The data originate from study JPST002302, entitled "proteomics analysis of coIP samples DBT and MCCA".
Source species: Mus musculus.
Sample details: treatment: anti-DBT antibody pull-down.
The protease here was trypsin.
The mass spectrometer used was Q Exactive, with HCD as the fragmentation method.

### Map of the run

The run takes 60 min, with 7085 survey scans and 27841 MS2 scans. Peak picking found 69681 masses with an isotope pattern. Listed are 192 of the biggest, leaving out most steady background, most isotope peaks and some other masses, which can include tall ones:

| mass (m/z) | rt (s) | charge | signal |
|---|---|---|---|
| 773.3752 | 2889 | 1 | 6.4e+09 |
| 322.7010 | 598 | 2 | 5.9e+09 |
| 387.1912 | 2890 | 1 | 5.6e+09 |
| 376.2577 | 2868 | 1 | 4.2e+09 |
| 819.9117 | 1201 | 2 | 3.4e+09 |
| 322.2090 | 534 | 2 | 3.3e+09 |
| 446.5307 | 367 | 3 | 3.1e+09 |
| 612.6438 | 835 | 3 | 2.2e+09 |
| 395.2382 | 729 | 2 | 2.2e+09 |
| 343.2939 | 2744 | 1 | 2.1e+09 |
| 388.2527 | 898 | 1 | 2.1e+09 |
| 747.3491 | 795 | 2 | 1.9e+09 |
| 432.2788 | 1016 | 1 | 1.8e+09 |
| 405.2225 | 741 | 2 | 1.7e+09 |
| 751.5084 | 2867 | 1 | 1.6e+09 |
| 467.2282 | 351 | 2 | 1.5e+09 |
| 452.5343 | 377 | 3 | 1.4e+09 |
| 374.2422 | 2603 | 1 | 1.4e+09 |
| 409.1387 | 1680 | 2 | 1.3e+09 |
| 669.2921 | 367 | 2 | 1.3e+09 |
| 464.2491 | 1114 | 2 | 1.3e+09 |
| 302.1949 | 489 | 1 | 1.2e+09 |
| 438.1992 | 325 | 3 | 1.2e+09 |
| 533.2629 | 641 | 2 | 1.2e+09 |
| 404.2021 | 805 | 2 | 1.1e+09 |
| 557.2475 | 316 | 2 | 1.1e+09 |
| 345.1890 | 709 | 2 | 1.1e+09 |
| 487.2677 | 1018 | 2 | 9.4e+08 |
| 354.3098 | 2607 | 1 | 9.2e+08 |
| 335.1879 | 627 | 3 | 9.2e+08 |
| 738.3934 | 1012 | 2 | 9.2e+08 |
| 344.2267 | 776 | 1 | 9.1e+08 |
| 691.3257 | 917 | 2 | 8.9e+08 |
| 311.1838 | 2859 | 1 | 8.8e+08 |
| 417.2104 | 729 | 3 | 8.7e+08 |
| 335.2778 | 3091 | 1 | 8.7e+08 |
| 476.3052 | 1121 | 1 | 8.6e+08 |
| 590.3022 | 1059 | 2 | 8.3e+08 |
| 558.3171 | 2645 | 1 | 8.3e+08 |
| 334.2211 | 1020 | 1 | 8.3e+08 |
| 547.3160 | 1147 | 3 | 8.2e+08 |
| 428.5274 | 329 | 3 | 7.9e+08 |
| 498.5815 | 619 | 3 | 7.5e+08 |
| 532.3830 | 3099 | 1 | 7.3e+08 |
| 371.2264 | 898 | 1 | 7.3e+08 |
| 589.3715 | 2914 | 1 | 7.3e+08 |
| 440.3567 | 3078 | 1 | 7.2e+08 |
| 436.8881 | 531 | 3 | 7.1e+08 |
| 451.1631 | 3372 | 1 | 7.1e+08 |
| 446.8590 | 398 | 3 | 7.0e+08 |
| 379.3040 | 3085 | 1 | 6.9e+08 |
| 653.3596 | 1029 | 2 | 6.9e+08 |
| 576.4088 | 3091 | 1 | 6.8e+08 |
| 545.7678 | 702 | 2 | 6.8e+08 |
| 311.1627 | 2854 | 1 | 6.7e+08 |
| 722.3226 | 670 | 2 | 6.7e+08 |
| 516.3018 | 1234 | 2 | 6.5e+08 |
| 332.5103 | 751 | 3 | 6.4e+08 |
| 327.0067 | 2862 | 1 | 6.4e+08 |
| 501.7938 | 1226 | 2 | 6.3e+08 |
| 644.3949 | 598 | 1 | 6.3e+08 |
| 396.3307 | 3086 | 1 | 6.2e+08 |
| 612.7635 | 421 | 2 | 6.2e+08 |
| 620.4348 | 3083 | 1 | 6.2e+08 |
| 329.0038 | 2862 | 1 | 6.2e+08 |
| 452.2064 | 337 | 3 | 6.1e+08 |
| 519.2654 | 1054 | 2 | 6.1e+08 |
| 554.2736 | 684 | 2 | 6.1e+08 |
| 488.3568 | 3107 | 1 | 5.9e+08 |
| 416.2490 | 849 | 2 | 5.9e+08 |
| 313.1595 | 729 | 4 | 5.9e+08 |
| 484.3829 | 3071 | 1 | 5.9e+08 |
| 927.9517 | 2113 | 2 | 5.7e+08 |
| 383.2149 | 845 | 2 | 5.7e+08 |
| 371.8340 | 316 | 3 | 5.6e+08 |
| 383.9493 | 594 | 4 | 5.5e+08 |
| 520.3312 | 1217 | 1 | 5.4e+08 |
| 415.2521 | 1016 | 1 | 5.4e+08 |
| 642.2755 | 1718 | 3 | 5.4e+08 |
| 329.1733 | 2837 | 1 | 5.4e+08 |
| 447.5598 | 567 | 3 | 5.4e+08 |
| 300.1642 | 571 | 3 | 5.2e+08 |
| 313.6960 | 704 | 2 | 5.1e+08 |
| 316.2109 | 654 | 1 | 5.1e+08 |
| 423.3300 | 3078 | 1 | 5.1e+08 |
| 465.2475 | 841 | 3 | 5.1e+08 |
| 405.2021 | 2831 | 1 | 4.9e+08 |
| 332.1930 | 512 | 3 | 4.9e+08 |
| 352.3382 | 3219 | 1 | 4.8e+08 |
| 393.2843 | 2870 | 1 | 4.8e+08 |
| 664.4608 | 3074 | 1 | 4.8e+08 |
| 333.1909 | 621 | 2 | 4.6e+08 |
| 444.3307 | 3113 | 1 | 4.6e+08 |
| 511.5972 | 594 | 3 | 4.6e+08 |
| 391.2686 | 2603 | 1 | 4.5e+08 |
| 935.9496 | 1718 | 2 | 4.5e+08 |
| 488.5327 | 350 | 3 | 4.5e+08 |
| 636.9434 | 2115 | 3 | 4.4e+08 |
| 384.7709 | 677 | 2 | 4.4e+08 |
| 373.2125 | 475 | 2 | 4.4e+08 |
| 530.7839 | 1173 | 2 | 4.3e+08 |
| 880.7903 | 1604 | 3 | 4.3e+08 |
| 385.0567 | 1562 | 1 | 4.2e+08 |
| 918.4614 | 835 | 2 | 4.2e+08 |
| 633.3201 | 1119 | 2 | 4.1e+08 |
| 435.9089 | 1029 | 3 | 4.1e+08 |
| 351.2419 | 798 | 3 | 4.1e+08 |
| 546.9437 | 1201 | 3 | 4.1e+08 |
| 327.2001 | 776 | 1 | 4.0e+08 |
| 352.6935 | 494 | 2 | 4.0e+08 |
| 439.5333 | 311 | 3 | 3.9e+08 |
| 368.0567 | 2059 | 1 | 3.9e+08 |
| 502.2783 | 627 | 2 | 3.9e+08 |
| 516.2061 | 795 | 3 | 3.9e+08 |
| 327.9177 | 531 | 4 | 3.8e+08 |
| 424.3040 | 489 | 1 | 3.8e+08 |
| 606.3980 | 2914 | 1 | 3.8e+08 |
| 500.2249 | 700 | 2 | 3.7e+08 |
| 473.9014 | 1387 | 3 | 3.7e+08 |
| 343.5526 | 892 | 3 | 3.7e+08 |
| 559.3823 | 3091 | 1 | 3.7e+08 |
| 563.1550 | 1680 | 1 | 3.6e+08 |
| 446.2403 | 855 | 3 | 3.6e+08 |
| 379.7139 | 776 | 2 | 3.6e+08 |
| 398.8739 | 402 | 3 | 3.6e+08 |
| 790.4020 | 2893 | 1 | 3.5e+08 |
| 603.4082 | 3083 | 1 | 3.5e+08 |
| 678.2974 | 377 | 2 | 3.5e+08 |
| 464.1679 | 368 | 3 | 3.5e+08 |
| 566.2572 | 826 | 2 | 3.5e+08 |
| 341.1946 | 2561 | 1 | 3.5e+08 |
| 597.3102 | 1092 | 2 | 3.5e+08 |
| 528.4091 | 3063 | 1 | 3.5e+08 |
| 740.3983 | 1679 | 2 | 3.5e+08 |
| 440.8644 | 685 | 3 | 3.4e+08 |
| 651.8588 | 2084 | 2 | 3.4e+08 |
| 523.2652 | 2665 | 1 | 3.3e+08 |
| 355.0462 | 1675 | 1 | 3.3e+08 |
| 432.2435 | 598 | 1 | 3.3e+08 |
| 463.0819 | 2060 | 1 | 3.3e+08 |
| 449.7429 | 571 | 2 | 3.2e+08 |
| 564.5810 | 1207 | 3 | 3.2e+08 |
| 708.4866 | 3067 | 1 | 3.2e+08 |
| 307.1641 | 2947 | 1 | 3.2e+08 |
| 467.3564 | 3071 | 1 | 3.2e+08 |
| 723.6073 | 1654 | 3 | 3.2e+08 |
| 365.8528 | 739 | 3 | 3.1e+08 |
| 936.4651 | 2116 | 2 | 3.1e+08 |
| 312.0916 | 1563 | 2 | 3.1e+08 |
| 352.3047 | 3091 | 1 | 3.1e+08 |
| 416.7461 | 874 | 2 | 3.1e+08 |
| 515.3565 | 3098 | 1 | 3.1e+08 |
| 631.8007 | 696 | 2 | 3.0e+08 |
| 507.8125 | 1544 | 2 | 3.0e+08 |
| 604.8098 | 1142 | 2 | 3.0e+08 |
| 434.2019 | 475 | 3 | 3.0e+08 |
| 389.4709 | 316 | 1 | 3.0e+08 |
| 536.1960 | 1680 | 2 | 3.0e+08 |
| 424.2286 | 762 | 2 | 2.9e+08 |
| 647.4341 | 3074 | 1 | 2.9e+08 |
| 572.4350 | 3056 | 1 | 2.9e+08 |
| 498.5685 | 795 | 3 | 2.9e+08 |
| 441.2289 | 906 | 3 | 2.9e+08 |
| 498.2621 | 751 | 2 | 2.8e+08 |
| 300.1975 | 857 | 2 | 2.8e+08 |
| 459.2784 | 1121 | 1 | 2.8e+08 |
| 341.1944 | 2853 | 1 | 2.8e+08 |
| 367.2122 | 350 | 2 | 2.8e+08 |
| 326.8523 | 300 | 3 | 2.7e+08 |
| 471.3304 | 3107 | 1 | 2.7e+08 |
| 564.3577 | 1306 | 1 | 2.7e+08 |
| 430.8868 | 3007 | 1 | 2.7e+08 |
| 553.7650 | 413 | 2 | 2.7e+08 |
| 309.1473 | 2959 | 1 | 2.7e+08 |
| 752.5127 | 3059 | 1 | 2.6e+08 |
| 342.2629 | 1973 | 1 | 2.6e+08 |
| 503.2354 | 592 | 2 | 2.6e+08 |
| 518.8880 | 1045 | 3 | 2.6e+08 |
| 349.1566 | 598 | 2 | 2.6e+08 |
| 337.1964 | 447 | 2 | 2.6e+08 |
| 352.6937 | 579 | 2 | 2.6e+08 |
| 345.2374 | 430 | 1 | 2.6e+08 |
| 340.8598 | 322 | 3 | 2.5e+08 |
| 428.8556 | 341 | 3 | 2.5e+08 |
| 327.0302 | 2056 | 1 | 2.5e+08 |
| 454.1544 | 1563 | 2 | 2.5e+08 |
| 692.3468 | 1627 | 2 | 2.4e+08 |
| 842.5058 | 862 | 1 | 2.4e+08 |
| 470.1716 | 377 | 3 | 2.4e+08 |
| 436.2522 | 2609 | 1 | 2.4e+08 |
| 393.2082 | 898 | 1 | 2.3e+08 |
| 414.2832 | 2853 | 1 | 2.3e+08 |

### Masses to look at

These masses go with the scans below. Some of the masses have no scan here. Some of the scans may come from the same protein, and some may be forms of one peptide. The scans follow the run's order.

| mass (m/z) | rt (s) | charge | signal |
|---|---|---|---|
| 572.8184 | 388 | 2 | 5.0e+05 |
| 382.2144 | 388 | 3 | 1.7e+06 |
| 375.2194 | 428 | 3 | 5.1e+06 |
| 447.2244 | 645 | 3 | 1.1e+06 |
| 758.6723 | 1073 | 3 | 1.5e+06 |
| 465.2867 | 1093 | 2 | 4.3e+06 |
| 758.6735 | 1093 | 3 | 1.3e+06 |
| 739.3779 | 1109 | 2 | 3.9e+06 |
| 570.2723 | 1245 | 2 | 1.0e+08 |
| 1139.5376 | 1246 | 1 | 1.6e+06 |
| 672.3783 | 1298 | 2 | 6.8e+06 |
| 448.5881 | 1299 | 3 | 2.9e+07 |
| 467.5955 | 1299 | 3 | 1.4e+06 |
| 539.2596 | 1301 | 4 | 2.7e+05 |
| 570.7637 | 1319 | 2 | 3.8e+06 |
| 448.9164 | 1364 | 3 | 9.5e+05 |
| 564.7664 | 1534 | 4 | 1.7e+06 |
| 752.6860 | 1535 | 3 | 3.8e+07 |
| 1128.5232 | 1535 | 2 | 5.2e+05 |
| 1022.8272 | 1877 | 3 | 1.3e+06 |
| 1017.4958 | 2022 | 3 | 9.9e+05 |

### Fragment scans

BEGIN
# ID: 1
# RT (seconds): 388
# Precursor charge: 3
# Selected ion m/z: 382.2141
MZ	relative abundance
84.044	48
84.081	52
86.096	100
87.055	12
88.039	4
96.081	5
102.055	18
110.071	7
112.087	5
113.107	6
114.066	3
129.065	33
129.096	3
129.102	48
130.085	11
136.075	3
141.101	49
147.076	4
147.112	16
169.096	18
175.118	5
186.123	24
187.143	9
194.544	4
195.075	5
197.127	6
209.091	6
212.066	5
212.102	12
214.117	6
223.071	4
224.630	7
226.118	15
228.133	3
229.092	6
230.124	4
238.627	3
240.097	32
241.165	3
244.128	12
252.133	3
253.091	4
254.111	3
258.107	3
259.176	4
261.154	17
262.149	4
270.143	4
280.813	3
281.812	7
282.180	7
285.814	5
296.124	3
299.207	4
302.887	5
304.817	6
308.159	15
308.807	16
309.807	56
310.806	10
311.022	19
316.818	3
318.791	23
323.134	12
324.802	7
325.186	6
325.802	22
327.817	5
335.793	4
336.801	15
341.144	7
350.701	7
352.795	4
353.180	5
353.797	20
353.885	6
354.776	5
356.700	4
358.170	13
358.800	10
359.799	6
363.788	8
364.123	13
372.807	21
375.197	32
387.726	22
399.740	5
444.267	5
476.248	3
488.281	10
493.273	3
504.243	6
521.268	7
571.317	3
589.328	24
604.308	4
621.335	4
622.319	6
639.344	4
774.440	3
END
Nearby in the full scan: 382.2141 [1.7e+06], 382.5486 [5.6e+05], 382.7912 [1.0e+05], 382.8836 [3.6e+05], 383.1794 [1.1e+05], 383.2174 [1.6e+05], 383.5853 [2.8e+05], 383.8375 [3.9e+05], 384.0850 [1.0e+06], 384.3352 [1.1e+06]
Peak labels:
y1 +K 147.112
y2 +N 261.154
y3 +N 375.197
y4 +L 488.281
y5 +T 589.328
y6 +K[Carbamidomethyl] 774.440
y6^2 387.726
y7^2 +I 444.267
b2 +EQ 258.107
y1-18 129.102
y1-17 130.085
y2-17 244.128
y3-17 358.170
y5-18 571.317
b2-18 240.097
b3-18 353.180
b4-17^2 270.143
b5-18 639.344
a1 102.055
immonium E-18 84.044
immonium K-17 84.081
immonium L/I 86.096
immonium N 87.055
Sequence: EQIK[Carbamidomethyl]TLNNK (90%)

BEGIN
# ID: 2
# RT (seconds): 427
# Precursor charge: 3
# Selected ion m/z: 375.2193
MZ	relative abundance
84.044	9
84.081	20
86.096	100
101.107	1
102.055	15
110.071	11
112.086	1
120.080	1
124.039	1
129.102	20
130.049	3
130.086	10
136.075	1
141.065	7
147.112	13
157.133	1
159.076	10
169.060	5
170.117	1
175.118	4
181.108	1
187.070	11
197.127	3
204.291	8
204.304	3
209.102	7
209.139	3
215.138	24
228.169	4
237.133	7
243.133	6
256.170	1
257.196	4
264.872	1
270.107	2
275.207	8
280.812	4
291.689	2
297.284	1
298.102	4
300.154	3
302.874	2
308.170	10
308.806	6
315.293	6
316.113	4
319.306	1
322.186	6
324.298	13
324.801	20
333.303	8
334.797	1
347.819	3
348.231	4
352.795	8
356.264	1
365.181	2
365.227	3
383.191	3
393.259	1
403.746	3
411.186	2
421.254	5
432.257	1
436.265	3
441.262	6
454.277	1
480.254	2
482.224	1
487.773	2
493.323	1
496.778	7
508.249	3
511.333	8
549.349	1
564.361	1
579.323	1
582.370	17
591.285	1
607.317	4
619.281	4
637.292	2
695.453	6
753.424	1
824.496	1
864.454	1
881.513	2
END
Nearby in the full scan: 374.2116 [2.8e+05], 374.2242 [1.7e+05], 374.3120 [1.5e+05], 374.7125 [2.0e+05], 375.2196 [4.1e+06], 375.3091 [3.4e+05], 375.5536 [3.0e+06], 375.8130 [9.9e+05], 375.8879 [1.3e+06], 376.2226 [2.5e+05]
Peak labels:
y1 +K 147.112
y2 +K 275.207
y4 +HV 511.333
y4^2 256.170
y5 +A 582.370
y5^2 291.689
y6 +I 695.453
y6^2 348.231
y7 +E 824.496
y8 +G 881.513
y8^2 441.262
b2 +LQ[Deamidated] 243.133
b3 +G 300.154
y1-18 129.102
y1-17 130.086
y2-18 257.196
y3-18 356.264
y4-18 493.323
y7-18^2 403.746
y8-18^2 432.257
y9-18^2 496.778
b4-18 411.186
a2 215.138
int(Q[Deamidated]G-28) 159.076
int(AH-28) 181.108
int(Q[Deamidated]G) 187.070
int(AH) 209.102
int(HV-28) 209.139
int(VK) 228.169
int(HV) 237.133
int(Q[Deamidated]GE-18) 298.102
int(AHV) 308.170
int(Q[Deamidated]GE) 316.113
int(IAH) 322.186
int(HVK) 365.227
int(IAHV) 421.254
int(AHVK) 436.265
immonium E-18 84.044
immonium K-17 84.081
immonium L/I 86.096
immonium K 101.107
immonium E 102.055
immonium H 110.071
Sequence: LQ[Deamidated]GEIAHVKK (99%)

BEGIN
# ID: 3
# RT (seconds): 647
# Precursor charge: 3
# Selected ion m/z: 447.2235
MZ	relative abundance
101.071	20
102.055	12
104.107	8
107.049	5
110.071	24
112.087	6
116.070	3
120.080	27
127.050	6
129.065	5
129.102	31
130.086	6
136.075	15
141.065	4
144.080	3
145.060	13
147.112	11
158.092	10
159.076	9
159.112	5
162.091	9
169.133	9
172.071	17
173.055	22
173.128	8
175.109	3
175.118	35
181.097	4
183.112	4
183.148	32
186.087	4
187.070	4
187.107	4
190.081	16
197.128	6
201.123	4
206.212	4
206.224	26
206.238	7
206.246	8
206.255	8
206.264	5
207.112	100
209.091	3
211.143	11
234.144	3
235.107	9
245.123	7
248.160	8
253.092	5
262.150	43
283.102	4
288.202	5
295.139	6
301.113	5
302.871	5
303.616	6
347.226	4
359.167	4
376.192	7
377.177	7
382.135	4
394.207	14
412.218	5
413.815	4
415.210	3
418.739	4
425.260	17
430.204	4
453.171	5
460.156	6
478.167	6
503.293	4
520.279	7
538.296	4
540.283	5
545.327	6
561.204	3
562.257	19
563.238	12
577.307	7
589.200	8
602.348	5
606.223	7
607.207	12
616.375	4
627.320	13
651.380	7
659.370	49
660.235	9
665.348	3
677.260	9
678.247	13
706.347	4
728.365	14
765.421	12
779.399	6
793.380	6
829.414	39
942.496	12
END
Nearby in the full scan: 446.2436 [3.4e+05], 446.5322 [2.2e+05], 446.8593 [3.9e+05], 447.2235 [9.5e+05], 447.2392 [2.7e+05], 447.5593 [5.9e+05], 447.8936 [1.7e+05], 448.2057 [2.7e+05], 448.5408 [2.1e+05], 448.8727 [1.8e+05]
Peak labels:
y1 +R 175.118
y2 +I 288.202
y3 +H 425.260
y4 +D 540.283
y5 +S 627.320
y6 +T 728.365
y7 +T 829.414
y7^2 415.210
y8 +L 942.496
y9^2 +P 520.279
b2 +DG 173.055
b3 +Q 301.113
y1-17 158.092
b3-18 283.102
a2 145.060
immonium Q 101.071
immonium H 110.071
immonium R-17 112.087
Sequence: DGQPLTTSDHIR (99%)

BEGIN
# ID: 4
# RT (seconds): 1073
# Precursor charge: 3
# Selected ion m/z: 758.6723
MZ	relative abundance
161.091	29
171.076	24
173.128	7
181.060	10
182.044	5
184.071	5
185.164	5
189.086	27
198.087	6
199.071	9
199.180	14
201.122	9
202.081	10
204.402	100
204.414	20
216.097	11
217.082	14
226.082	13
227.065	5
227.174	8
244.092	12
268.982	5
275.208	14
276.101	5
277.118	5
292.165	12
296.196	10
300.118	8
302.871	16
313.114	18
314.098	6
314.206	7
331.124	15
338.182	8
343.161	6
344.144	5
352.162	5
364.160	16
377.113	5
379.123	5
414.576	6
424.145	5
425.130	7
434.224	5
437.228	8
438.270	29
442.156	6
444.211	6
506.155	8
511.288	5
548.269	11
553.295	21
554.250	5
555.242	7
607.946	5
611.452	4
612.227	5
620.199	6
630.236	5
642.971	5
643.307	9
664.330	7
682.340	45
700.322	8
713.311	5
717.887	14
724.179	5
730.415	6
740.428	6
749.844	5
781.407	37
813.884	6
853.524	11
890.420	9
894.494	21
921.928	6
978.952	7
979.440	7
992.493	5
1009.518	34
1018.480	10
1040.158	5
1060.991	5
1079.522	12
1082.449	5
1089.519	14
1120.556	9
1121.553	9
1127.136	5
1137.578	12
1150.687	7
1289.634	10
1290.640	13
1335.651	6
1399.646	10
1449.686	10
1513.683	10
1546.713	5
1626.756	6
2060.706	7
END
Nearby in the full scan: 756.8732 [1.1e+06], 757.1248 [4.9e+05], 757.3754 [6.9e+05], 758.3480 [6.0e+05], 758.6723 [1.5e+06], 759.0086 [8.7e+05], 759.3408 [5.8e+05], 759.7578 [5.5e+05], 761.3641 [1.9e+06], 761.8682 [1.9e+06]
Peak labels:
y2 +KK 275.208
y3 +Y 438.270
y4 +D 553.295
y5 +E 682.340
y6 +V 781.407
y7 +L 894.494
y8 +D 1009.518
y9 +Q 1137.578
y11 +N[Deamidated]M[Oxidation] 1399.646
y11^2 700.322
y12 +N 1513.683
y13 +L 1626.756
y13^2 813.884
y15^2 +SE 921.928
y16^2 +N 978.952
b2 +TS 189.086
y5-18 664.330
y8-17 992.493
y9-17 1120.556
y12-64 1449.686
b2-18 171.076
b3-18 300.118
b6-18 630.236
a2 161.091
int(SQ[Deamidated]N-18) 313.114
int(SQ[Deamidated]N) 331.124
int(LNN[Deamidated]) 343.161
int(VED) 344.144
int(NN[Deamidated]M[Oxidation]) 377.113
int(NSEL) 444.211
int(N[Deamidated]M[Oxidation]QD) 506.155
y9-17 iso1 1121.553
Sequence: TSQ[Deamidated]NSELNN[Deamidated]M[Oxidation]QDLVEDYKK (60%); alternatively TSQN[Deamidated]SELNN[Deamidated]M[Oxidation]QDLVEDYKK (30%)
Same sequence; the site is what is uncertain.

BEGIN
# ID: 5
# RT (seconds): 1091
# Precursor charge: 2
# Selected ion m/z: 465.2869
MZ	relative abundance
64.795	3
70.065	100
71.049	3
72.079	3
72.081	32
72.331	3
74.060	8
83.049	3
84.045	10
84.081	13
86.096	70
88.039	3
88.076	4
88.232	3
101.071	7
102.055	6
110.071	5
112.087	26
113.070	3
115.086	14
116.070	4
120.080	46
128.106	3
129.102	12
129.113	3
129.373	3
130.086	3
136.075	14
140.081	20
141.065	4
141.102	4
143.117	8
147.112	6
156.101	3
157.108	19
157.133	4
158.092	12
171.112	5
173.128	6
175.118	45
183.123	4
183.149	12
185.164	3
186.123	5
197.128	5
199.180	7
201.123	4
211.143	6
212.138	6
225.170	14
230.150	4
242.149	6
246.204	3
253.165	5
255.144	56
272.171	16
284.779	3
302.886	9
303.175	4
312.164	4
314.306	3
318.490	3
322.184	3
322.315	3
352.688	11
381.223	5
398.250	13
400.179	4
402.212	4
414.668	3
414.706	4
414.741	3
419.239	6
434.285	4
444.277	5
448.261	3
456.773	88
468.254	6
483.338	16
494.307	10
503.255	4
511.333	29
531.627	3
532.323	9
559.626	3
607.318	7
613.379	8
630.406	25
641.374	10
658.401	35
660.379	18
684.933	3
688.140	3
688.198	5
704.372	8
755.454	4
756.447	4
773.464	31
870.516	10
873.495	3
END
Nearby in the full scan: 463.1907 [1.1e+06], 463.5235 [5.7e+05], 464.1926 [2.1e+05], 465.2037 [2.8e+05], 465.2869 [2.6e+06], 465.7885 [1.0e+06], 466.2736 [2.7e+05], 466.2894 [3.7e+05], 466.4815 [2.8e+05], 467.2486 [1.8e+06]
Peak labels: no ion series assigned
Sequence: unidentified

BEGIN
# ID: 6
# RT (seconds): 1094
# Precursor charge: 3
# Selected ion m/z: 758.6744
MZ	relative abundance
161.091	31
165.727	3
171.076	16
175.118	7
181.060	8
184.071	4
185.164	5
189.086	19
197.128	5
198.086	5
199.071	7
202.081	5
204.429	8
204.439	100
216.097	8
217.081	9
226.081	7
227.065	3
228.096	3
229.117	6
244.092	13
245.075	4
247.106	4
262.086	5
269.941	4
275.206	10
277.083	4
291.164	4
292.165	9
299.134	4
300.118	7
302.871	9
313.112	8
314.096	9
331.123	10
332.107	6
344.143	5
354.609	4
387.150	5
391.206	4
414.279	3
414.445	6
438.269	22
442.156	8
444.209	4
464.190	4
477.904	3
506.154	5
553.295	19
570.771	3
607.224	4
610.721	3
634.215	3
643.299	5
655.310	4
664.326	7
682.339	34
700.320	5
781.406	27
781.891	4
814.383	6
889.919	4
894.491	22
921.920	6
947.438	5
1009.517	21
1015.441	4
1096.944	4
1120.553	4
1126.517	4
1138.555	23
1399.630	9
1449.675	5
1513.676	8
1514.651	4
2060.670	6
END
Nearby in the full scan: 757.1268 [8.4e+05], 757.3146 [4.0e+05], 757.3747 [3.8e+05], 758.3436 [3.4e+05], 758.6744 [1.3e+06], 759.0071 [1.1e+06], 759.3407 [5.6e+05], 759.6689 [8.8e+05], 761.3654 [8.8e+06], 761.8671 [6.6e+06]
Peak labels:
y2 +KK 275.206
y3 +Y 438.269
y4 +D 553.295
y5 +E 682.339
y6 +V 781.406
y6^2 391.206
y7 +L 894.491
y8 +D 1009.517
y9 +Q[Deamidated] 1138.555
y10^2 +M[Oxidation] 643.299
y11 +N 1399.630
y11^2 700.320
y12 +N 1513.676
y15^2 +SEL 921.920
b2 +TS 189.086
y5-18 664.326
y9-18 1120.553
y12-64 1449.675
y15-64^2 889.919
b2-18 171.076
b3-18 299.134
b3-17 300.118
a2 161.091
int(NS-18) 184.071
int(SQ-18) 198.086
int(SE-18) 199.071
int(NS) 202.081
int(SQ) 216.097
int(SE) 217.081
int(DL) 229.117
int(Q[Deamidated]D) 245.075
int(NM[Oxidation]) 262.086
int(M[Oxidation]Q[Deamidated]) 277.083
int(YK) 292.165
int(NSE-18) 313.112
int(NSE) 331.123
int(VED) 344.143
int(NSEL) 444.209
int(NM[Oxidation]Q[Deamidated]D) 506.154
Sequence: TSQNSELNNM[Oxidation]Q[Deamidated]DLVEDYKK isolated at M+1 (35%); alternatively TSQN[Deamidated]SELNNM[Oxidation]Q[Deamidated]DLVEDYKK (30%); alternatively TSQ[Deamidated]NSELNNM[Oxidation]Q[Deamidated]DLVEDYKK (15%); alternatively TSQNSELN[Deamidated]NM[Oxidation]Q[Deamidated]DLVEDYKK (10%)

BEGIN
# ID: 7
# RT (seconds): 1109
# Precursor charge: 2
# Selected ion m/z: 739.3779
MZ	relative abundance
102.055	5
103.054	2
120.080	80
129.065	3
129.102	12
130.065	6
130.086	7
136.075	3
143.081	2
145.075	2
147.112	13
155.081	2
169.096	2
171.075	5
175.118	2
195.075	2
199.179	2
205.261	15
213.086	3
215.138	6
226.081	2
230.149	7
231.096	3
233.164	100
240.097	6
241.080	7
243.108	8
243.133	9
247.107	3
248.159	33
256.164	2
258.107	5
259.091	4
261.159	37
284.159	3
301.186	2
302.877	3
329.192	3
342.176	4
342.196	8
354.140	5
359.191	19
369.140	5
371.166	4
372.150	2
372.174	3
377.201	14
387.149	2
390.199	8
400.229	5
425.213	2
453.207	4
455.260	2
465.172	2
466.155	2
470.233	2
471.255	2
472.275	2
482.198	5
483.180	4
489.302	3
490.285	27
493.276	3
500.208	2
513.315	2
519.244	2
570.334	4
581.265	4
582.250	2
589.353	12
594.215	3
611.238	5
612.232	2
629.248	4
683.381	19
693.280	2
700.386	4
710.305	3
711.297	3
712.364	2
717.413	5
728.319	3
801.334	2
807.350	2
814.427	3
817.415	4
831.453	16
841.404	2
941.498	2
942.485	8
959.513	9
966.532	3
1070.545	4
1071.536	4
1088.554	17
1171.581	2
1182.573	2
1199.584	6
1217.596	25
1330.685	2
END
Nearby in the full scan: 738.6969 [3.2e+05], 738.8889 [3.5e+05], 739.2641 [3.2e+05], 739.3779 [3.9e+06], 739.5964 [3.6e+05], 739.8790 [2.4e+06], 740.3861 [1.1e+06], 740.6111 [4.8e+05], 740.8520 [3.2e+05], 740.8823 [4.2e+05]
Peak labels:
y1 +K 147.112
y2 +T 248.159
y3 +Q[Deamidated] 377.201
y4 +L 490.285
y5 +V 589.353
y6 +Q 717.413
y7 +N 831.453
y8 +Q 959.513
y9 +Q[Deamidated] 1088.554
y10 +E 1217.596
y11 +L 1330.685
b2 +FL 261.159
b3 +E 390.199
b4 +Q[Deamidated] 519.244
y1-18 129.102
y1-17 130.086
y2-18 230.149
y3-18 359.191
y4-18 472.275
y6-17 700.386
y7-17 814.427
y8-18 941.498
y8-17 942.485
y8-18^2 471.255
y9-18 1070.545
y9-17 1071.536
y10-18 1199.584
a2 233.164
int(Q[Deamidated]T-18) 213.086
int(LE-28) 215.138
int(Q[Deamidated]T) 231.096
int(EQ[Deamidated]-18) 241.080
int(QN) 243.108
int(LE) 243.133
int(Q[Deamidated]Q) 258.107
int(EQ[Deamidated]) 259.091
int(NQV) 342.176
int(EQ[Deamidated]Q-18) 369.140
int(QNQ) 371.166
int(Q[Deamidated]QN) 372.150
int(LEQ[Deamidated]) 372.174
int(EQ[Deamidated]Q) 387.149
int(NQVL) 455.260
int(QNQV) 470.233
int(Q[Deamidated]QNQ) 500.208
immonium E 102.055
immonium F 120.080
Sequence: FLEQ[Deamidated]QNQVLQ[Deamidated]TK (99%)

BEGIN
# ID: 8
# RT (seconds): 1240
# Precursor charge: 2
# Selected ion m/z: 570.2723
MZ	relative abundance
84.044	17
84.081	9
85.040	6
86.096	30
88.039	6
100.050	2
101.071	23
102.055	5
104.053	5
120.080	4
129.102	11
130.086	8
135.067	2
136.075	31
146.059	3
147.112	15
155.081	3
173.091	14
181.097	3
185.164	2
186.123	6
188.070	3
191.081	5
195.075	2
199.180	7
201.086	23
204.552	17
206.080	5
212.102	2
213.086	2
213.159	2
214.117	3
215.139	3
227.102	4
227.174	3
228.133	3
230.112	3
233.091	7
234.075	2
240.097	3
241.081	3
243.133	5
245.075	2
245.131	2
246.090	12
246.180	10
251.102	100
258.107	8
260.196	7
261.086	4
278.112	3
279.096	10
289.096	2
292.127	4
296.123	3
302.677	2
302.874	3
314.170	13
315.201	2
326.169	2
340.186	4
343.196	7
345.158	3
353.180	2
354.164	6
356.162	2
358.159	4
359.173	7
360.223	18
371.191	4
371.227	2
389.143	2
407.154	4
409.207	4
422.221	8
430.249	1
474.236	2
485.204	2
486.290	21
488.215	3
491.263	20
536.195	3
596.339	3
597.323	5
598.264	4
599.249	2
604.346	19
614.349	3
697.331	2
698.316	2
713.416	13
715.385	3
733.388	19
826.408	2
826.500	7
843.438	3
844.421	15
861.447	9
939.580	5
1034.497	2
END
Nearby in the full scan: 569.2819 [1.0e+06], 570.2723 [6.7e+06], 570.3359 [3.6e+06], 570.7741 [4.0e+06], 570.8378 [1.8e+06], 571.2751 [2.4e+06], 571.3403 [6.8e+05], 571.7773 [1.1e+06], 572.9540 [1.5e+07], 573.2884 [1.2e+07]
Peak labels:
y1 +K 147.112
y2 +V 246.180
y3 +N 360.223
y4 +M 491.263
y5 +L 604.346
y5^2 302.677
y6 +E 733.388
y7 +Q 861.447
b2 +DY 279.096
b3 +Q 407.154
b4 +E 536.195
y1-18 129.102
y1-17 130.086
y3-17 343.196
y4-17 474.236
y7-18 843.438
y7-17 844.421
y7-18^2 422.221
b2-18 261.086
b3-18 389.143
a1 88.039
a2 251.102
int(NV-28) 186.123
int(NV) 214.117
int(EL-28) 215.139
int(QE-28) 230.112
int(QE-18) 240.097
int(EL) 243.133
int(LM) 245.131
int(MN) 246.090
int(QE) 258.107
int(YQ) 292.127
int(MNV) 345.158
int(QEL-18) 353.180
int(LMN) 359.173
int(QEL) 371.191
int(ELMN) 488.215
immonium E-18 84.044
immonium K-17 84.081
immonium L/I 86.096
immonium Q 101.071
immonium E 102.055
immonium M 104.053
immonium Y 136.075
Sequence: DYQELMNVK (99%)

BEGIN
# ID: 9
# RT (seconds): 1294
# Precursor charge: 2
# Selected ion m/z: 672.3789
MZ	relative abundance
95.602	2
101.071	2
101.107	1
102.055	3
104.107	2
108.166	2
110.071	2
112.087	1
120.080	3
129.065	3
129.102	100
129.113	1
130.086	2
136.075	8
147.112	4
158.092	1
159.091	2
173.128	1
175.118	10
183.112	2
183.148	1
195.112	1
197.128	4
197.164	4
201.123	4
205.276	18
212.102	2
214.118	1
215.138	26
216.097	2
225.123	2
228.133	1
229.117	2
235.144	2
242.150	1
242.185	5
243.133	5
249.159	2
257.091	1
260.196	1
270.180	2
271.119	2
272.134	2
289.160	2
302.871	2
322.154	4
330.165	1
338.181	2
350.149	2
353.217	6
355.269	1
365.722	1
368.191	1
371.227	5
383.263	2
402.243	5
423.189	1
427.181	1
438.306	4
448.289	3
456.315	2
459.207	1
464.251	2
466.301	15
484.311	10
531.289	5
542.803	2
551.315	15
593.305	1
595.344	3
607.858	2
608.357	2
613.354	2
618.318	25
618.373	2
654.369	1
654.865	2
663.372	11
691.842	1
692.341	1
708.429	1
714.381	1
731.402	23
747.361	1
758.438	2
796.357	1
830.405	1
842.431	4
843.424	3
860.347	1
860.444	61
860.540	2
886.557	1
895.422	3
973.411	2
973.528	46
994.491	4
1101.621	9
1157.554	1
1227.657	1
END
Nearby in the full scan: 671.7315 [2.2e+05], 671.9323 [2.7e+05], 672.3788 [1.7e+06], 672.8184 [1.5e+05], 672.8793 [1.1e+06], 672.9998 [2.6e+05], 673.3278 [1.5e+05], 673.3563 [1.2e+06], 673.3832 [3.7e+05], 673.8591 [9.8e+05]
Peak labels:
y1 +R 175.118
y2 +N 289.160
y3 +L 402.243
y4 +E 531.289
y5 +S 618.318
y6 +I 731.402
y7 +E 860.444
y8 +I 973.528
y9 +K 1101.621
y9^2 551.315
y10^2 +I 607.858
b2 +EI 243.133
b3 +K 371.227
b4 +I 484.311
b5 +E 613.354
y1-17 158.092
y2-17 272.134
y6-17 714.381
y7-18 842.431
y7-17 843.424
y9-17^2 542.803
b2-18 225.123
b3-18 353.217
b4-18 466.301
b5-18 595.344
b6-18 708.429
a1 102.055
a2 215.138
a4 456.315
prec-18^2 663.372
int(IS-28) 173.128
int(IS-18) 183.112
int(IS) 201.123
int(LN) 228.133
int(IK) 242.185
int(EIS) 330.165
int(IKI) 355.269
int(EISE) 459.207
immonium K 101.107
immonium R-17 112.087
immonium R 129.113
y10^2 iso1 608.357
Sequence: EIKIEISELNR (99%)

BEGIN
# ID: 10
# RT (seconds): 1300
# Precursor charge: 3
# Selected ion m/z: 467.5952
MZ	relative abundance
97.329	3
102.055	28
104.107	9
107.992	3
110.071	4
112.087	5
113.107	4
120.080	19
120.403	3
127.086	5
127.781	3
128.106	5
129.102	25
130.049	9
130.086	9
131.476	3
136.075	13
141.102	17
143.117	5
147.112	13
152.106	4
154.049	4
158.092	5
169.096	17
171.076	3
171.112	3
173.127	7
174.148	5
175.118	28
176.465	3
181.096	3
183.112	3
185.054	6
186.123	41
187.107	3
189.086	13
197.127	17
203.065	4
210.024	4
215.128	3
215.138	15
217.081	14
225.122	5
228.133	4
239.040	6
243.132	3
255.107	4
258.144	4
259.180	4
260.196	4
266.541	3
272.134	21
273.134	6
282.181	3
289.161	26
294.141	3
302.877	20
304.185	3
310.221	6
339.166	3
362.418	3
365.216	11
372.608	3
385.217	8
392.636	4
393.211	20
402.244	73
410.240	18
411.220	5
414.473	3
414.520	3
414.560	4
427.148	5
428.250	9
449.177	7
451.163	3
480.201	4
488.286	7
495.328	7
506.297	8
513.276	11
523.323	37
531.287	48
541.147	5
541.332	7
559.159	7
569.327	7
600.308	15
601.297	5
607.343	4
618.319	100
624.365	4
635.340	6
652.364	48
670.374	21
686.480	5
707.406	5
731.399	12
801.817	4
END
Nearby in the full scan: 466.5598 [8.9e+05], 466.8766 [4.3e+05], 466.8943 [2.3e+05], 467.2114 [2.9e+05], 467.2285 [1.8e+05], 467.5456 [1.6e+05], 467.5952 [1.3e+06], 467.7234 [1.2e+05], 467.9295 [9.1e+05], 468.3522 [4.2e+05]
Relative to scan 9, the neutral mass is about 57.02 Da heavier. Shared peaks include that scan's b2, y1, y2, y3, y4, y5 and y6. Shifted by that mass: scan 9's b3 to 428.250, b4 to 541.332, b5 to 670.374.
Peak labels:
y1 +R 175.118
y2 +N 289.161
y3 +L 402.244
y4 +E 531.287
y5 +S 618.319
y6 +I 731.399
b2 +EI 243.132
b3 +K[Carbamidomethyl] 428.250
b4 +I 541.332
b5 +E 670.374
y1-17 158.092
y2-17 272.134
y3-17 385.217
y4-18 513.276
y5-18 600.308
y5-17 601.297
b2-18 225.122
b3-18 410.240
b3-17 411.220
b4-18 523.323
b5-18 652.364
a1 102.055
a2 215.138
int(SE-28) 189.086
int(SE) 217.081
int(LN) 228.133
immonium R-17 112.087
Sequence: EIK[Carbamidomethyl]IEISELNR (90%)

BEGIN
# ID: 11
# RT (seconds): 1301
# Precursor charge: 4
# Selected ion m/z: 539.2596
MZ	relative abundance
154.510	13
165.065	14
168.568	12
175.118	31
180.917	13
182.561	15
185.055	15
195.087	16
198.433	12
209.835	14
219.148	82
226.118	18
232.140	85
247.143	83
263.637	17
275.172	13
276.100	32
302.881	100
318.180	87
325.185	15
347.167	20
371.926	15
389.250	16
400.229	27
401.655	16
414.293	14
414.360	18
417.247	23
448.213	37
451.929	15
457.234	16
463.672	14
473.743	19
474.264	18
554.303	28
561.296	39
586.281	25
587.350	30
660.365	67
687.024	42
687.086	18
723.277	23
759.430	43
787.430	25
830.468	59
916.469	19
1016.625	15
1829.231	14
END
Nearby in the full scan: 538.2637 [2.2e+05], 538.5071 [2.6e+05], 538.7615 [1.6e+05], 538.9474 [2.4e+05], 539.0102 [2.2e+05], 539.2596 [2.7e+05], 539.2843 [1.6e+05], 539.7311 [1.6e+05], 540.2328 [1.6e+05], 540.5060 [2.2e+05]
Peak labels:
y1 +R 175.118
y2 +G 232.140
y3 +D 347.167
y4 +T 448.213
y5 +L 561.296
Sequence: TDM[Oxidation]RAC[Carbamidomethyl]WLKDGIELTDGR isolated at M+1 (75%); alternatively TDMRAC[Carbamidomethyl]W[Oxidation]LKDGIELTDGR isolated at M+1 (10%)
Same sequence; the site is what is uncertain.

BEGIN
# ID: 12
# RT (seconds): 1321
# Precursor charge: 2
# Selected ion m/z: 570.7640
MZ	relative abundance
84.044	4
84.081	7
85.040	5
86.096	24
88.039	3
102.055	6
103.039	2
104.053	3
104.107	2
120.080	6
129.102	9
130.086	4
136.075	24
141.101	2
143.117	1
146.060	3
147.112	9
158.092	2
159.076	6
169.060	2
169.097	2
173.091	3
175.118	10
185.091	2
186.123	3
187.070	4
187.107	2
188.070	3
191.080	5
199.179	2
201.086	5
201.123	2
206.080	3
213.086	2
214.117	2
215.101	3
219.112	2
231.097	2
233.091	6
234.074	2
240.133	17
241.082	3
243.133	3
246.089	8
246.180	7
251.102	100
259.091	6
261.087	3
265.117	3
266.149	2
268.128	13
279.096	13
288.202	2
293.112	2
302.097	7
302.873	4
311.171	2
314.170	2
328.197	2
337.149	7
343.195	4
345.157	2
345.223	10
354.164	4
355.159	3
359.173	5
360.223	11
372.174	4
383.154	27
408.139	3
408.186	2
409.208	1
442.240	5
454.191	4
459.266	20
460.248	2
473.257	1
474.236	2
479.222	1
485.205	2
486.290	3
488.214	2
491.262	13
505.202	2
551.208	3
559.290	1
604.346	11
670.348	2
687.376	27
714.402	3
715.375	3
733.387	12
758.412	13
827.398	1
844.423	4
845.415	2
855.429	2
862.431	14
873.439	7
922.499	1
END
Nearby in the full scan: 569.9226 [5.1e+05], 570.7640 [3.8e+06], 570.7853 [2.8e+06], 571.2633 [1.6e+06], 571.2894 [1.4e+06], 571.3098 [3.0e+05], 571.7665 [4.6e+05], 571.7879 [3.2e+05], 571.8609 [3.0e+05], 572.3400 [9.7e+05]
Compared with scan 8, the neutral mass is about 0.98 Da heavier. The peaks in common include scan 8's b2, y1, y2, y3, y4, y5 and y6. Moved by the same mass: scan 8's b3 to 408.139, y7 to 862.431.
Peak labels:
y1 +K 147.112
y2 +V 246.180
y3 +N 360.223
y4 +M 491.262
y5 +L 604.346
y6 +E 733.387
y7 +Q[Deamidated] 862.431
b2 +DY 279.096
b3 +Q[Deamidated] 408.139
y1-18 129.102
y1-17 130.086
y3-17 343.195
y4-17 474.236
y6-18 715.375
y7-18 844.423
b2-18 261.087
a1 88.039
a2 251.102
int(NV-28) 186.123
int(NV) 214.117
int(Q[Deamidated]E-28) 231.097
int(Q[Deamidated]E-18) 241.082
int(EL) 243.133
int(MN) 246.089
int(Q[Deamidated]E) 259.091
int(YQ[Deamidated]-28) 265.117
int(YQ[Deamidated]) 293.112
int(MNV) 345.157
int(Q[Deamidated]EL-18) 354.164
int(LMN) 359.173
int(Q[Deamidated]EL) 372.174
int(ELMN) 488.214
immonium E-18 84.044
immonium K-17 84.081
immonium L/I 86.096
immonium E 102.055
immonium M 104.053
immonium Y 136.075
Sequence: DYQ[Deamidated]ELMNVK (99%)

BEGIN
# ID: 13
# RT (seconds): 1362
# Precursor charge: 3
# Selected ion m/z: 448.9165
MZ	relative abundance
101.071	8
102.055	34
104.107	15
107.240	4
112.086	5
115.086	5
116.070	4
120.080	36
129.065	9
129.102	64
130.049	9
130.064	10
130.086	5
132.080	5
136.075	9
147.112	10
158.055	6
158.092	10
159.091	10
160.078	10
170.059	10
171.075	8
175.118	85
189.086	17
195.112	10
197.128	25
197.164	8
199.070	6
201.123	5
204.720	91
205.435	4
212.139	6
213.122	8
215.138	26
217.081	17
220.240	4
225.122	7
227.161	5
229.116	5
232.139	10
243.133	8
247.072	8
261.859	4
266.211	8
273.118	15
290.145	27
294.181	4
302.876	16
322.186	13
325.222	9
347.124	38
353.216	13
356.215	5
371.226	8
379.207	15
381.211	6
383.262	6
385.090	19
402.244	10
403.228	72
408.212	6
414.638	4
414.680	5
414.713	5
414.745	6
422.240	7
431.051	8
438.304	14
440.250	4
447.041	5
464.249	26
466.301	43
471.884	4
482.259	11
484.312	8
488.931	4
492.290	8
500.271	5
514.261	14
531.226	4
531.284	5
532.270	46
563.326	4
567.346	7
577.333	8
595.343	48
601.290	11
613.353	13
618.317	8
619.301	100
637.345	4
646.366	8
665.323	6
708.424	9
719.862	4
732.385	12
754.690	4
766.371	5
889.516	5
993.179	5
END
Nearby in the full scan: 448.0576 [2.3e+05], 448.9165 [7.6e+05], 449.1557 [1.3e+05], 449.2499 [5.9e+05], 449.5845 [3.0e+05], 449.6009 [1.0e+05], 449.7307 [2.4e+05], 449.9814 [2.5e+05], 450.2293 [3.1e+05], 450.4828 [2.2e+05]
Against scan 9, the neutral mass is about 0.98 Da heavier. The peaks in common include scan 9's b2, b3, b4, b5 and y1. Shifted by that mass: scan 9's y2 to 290.145, y3 to 403.228, y4 to 532.270, y5 to 619.301, y6 to 732.385.
Peak labels:
y1 +R 175.118
y2 +N[Deamidated] 290.145
y3 +L 403.228
y4 +E 532.270
y5 +S 619.301
y6 +I 732.385
b2 +EI 243.133
b3 +K 371.226
b4 +I 484.312
b5 +E 613.353
y1-17 158.092
y2-17 273.118
y4-18 514.261
y5-18 601.290
b2-18 225.122
b3-18 353.216
b4-18 466.301
b5-18 595.343
b6-18 708.424
a1 102.055
a2 215.138
int(SE-28) 189.086
int(SE-18) 199.070
int(IS) 201.123
int(SE) 217.081
int(LN[Deamidated]) 229.116
int(IEI) 356.215
immonium R-17 112.086
Sequence: EIKIEISELN[Deamidated]R (99%)

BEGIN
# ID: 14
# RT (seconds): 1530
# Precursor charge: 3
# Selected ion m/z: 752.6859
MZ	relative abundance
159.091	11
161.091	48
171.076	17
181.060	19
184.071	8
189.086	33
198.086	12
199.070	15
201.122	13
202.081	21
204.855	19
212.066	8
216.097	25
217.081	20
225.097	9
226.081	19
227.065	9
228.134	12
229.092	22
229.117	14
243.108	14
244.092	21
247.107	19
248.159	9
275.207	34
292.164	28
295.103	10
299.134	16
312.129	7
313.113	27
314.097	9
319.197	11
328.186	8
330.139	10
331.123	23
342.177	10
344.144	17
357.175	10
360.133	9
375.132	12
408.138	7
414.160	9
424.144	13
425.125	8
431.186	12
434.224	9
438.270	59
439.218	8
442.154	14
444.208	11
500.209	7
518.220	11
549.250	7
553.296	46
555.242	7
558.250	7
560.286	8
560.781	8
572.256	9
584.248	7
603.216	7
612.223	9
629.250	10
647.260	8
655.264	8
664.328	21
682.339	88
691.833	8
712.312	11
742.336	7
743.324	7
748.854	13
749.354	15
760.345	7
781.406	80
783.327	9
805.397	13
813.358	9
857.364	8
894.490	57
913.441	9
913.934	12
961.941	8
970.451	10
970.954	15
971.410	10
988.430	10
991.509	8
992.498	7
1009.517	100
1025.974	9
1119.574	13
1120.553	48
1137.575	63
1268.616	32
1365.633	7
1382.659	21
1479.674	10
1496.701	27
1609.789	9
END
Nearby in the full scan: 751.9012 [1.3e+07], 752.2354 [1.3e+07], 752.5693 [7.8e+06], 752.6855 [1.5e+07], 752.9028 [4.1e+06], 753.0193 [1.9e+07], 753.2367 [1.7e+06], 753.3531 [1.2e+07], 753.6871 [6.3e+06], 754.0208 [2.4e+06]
Peak labels:
y2 +KK 275.207
y3 +Y 438.270
y4 +D 553.296
y5 +E 682.339
y6 +V 781.406
y7 +L 894.490
y8 +D 1009.517
y9 +Q 1137.575
y10 +M 1268.616
y11 +N 1382.659
y11^2 691.833
y12 +N 1496.701
y12^2 748.854
y13 +L 1609.789
y13^2 805.397
y15^2 +SE 913.441
y16^2 +N 970.451
b2 +TS 189.086
b4 +QN 431.186
b5 +S 518.220
b6 +E 647.260
b7 +L 760.345
b9 +NN 988.430
y5-18 664.328
y8-18 991.509
y8-17 992.498
y9-18 1119.574
y9-17 1120.553
y9-18^2 560.286
y9-17^2 560.781
y11-17 1365.633
y12-17 1479.674
y16-17^2 961.941
y17-17^2 1025.974
b2-18 171.076
b3-18 299.134
b4-17 414.160
b5-18 500.209
b6-18 629.250
b7-18 742.336
b7-17 743.324
b8-17 857.364
b9-17 971.410
a2 161.091
int(NS-18) 184.071
int(SQ-18) 198.086
int(SE-18) 199.070
int(DL-28) 201.122
int(NS) 202.081
int(SQ) 216.097
int(SE) 217.081
int(LN) 228.134
int(NN) 229.092
int(DL) 229.117
int(QN) 243.108
int(QD) 244.092
int(YK) 292.164
int(SQN-18) 312.129
int(NSE-18) 313.113
int(DLV) 328.186
int(SQN) 330.139
int(NSE) 331.123
int(LNN) 342.177
int(VED) 344.144
int(ELN) 357.175
int(NNM) 360.133
int(MQD) 375.132
int(EDY) 408.138
int(NSEL) 444.208
y12^2 iso1 749.354
y16^2 iso1 970.954
Sequence: TSQNSELNNMQDLVEDYKK (99%)

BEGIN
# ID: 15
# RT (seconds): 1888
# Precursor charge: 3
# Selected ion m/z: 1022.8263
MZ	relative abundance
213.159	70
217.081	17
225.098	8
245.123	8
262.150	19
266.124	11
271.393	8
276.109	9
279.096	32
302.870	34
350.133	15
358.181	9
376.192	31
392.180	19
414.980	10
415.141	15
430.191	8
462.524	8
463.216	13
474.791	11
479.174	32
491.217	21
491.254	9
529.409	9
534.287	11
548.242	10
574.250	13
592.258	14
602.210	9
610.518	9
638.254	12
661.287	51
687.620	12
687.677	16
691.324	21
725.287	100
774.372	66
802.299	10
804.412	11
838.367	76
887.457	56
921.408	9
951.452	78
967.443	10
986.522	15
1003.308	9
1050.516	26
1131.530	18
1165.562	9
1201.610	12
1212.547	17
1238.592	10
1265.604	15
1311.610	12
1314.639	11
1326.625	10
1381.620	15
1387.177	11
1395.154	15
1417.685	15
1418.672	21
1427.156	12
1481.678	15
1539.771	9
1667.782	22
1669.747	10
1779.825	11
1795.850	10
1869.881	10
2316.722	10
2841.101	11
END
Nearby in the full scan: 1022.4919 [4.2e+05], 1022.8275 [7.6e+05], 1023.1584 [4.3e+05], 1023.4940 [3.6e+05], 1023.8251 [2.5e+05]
Peak labels:
y2 +SR 262.150
y3 +N 376.192
y4 +D 491.217
y5 +M[Oxidation] 638.254
y6 +S 725.287
y7 +L 838.367
y8 +I 951.452
y9 +V 1050.516
y11 +TN 1265.604
y13 +TD 1481.678
y15 +SV 1667.782
y16 +Q 1795.850
y20^2 1131.530
y25^2 1427.156
b2 +VL 213.159
b6 691.324
b7 +I 804.412
y2-17 245.123
y3-18 358.181
y6-64 661.287
y7-64 774.372
y8-64 887.457
y9-64 986.522
y11-64 1201.610
y13-64 1417.685
y25-64^2 1395.154
int(SQ[Deamidated]) 217.081
int(HQ) 266.124
int(YD) 279.096
int(YDA) 350.133
int(LYD) 392.180
int(DTNV) 430.191
int(LYDA) 463.216
int(YDAE) 479.174
Sequence: VLYDAEISQ[Deamidated]IHQSVTDTNVILSM[Oxidation]DNSR isolated at M+1 (75%); alternatively VLYDAEISQIHQSVTDTN[Deamidated]VILSM[Oxidation]DNSR isolated at M+1 (15%)

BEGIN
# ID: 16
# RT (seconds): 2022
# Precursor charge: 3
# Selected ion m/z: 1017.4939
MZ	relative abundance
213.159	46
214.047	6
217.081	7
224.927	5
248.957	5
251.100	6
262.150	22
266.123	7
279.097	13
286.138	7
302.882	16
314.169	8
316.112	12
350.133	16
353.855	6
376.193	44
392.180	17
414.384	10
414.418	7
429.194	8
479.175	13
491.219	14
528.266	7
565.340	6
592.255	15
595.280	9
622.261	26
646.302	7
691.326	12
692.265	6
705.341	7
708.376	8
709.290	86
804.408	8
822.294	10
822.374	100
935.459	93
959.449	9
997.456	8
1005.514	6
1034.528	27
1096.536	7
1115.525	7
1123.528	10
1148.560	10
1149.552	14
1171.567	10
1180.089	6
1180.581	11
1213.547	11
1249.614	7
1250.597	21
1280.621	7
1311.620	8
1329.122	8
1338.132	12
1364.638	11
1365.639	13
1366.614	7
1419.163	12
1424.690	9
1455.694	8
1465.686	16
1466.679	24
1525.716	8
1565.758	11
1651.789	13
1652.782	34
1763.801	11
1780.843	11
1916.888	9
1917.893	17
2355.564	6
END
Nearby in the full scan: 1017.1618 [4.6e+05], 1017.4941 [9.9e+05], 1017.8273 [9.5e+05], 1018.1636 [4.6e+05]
Peak labels:
y2 +SR 262.150
y3 +N 376.193
y4 +D 491.219
y5 +M 622.261
y6 +S 709.290
y7 +L 822.374
y8 +I 935.459
y9 +V 1034.528
y10 +N[Deamidated] 1149.552
y11 +T 1250.597
y12 +D 1365.639
y13 +T 1466.679
y14 +V 1565.758
y15 +S 1652.782
y16 +Q 1780.843
y17 +H 1917.893
y17^2 959.449
y20^2 +SQI 1123.528
y21^2 +I 1180.089
y25^2 1419.163
b2 +VL 213.159
b6 691.326
b7 +I 804.408
y6-17 692.265
y16-17 1763.801
y21-17^2 1171.567
b24-17^2 1329.122
int(TD) 217.081
int(YD-28) 251.100
int(HQ) 266.123
int(YD) 279.097
int(AEI) 314.169
int(DAE) 316.112
int(YDA) 350.133
int(LYD) 392.180
int(DAEI) 429.194
int(YDAE) 479.175
y21^2 iso1 1180.581
Sequence: VLYDAEISQIHQSVTDTN[Deamidated]VILSMDNSR isolated at M+1 (90%)

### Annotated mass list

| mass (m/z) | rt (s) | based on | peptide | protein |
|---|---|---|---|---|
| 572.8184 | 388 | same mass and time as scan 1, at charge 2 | EQIK[Carbamidomethyl]TLNNK | KRT2 of Homo sapiens (or a close relative), a contaminant |
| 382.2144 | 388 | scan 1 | EQIK[Carbamidomethyl]TLNNK | KRT2 of Homo sapiens (or a close relative), a contaminant |
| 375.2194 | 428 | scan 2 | LQ[Deamidated]GEIAHVKK | KRT2 of Homo sapiens (or a close relative), a contaminant |
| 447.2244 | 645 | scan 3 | DGQPLTTSDHIR | Obscn |
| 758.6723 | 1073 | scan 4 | TSQ[Deamidated]NSELNN[Deamidated]M[Oxidation]QDLVEDYKK (site uncertain) | KRT2 of Homo sapiens (or a close relative), a contaminant |
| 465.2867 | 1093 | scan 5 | unknown | - |
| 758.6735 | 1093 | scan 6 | TSQNSELNNM[Oxidation]Q[Deamidated]DLVEDYKK isolated at M+1 (modification uncertain) | KRT2 of Homo sapiens (or a close relative), a contaminant |
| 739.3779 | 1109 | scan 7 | FLEQ[Deamidated]QNQVLQ[Deamidated]TK | KRT2 of Homo sapiens (or a close relative), a contaminant |
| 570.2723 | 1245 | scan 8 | DYQELMNVK | KRT2 of Homo sapiens (or a close relative), a contaminant |
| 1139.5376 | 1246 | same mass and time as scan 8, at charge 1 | DYQELMNVK | KRT2 of Homo sapiens (or a close relative), a contaminant |
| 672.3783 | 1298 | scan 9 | EIKIEISELNR | KRT2 of Homo sapiens (or a close relative), a contaminant |
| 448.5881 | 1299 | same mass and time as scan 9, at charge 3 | EIKIEISELNR | KRT2 of Homo sapiens (or a close relative), a contaminant |
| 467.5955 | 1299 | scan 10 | EIK[Carbamidomethyl]IEISELNR | KRT2 of Homo sapiens (or a close relative), a contaminant |
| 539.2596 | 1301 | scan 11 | TDM[Oxidation]RAC[Carbamidomethyl]WLKDGIELTDGR isolated at M+1 (site uncertain) | Obscn |
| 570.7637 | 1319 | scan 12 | DYQ[Deamidated]ELMNVK | KRT2 of Homo sapiens (or a close relative), a contaminant |
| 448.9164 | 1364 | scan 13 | EIKIEISELN[Deamidated]R | KRT2 of Homo sapiens (or a close relative), a contaminant |
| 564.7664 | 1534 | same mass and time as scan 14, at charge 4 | TSQNSELNNMQDLVEDYKK | KRT2 of Homo sapiens (or a close relative), a contaminant |
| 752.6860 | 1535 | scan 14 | TSQNSELNNMQDLVEDYKK | KRT2 of Homo sapiens (or a close relative), a contaminant |
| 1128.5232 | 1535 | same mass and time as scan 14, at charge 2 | TSQNSELNNMQDLVEDYKK | KRT2 of Homo sapiens (or a close relative), a contaminant |
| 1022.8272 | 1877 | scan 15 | VLYDAEISQ[Deamidated]IHQSVTDTNVILSM[Oxidation]DNSR isolated at M+1 (uncertain) | KRT2 of Homo sapiens (or a close relative), a contaminant |
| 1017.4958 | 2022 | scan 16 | VLYDAEISQIHQSVTDTN[Deamidated]VILSMDNSR isolated at M+1 | KRT2 of Homo sapiens (or a close relative), a contaminant |

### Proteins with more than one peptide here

- Scans 1, 2, 4, 6, 7, 8, 9, 10, 12, 13, 14, 15 and 16: 7 peptides of Keratin, type II cytoskeletal 2 epidermal (KRT2, P35908, Homo sapiens), a common contaminant. These scans cover residues 180-188, 198-209, 248-266, 315-341, 391-401, 406-415 and 462-470 of its 639 residues. 2 of the peptides could also come from a close relative.
- Scans 3 and 11: 2 peptides of Obscurin (Obscn, A2AAJ9). These scans cover residues 5874-5891 and 6246-6257 of its 8886 residues.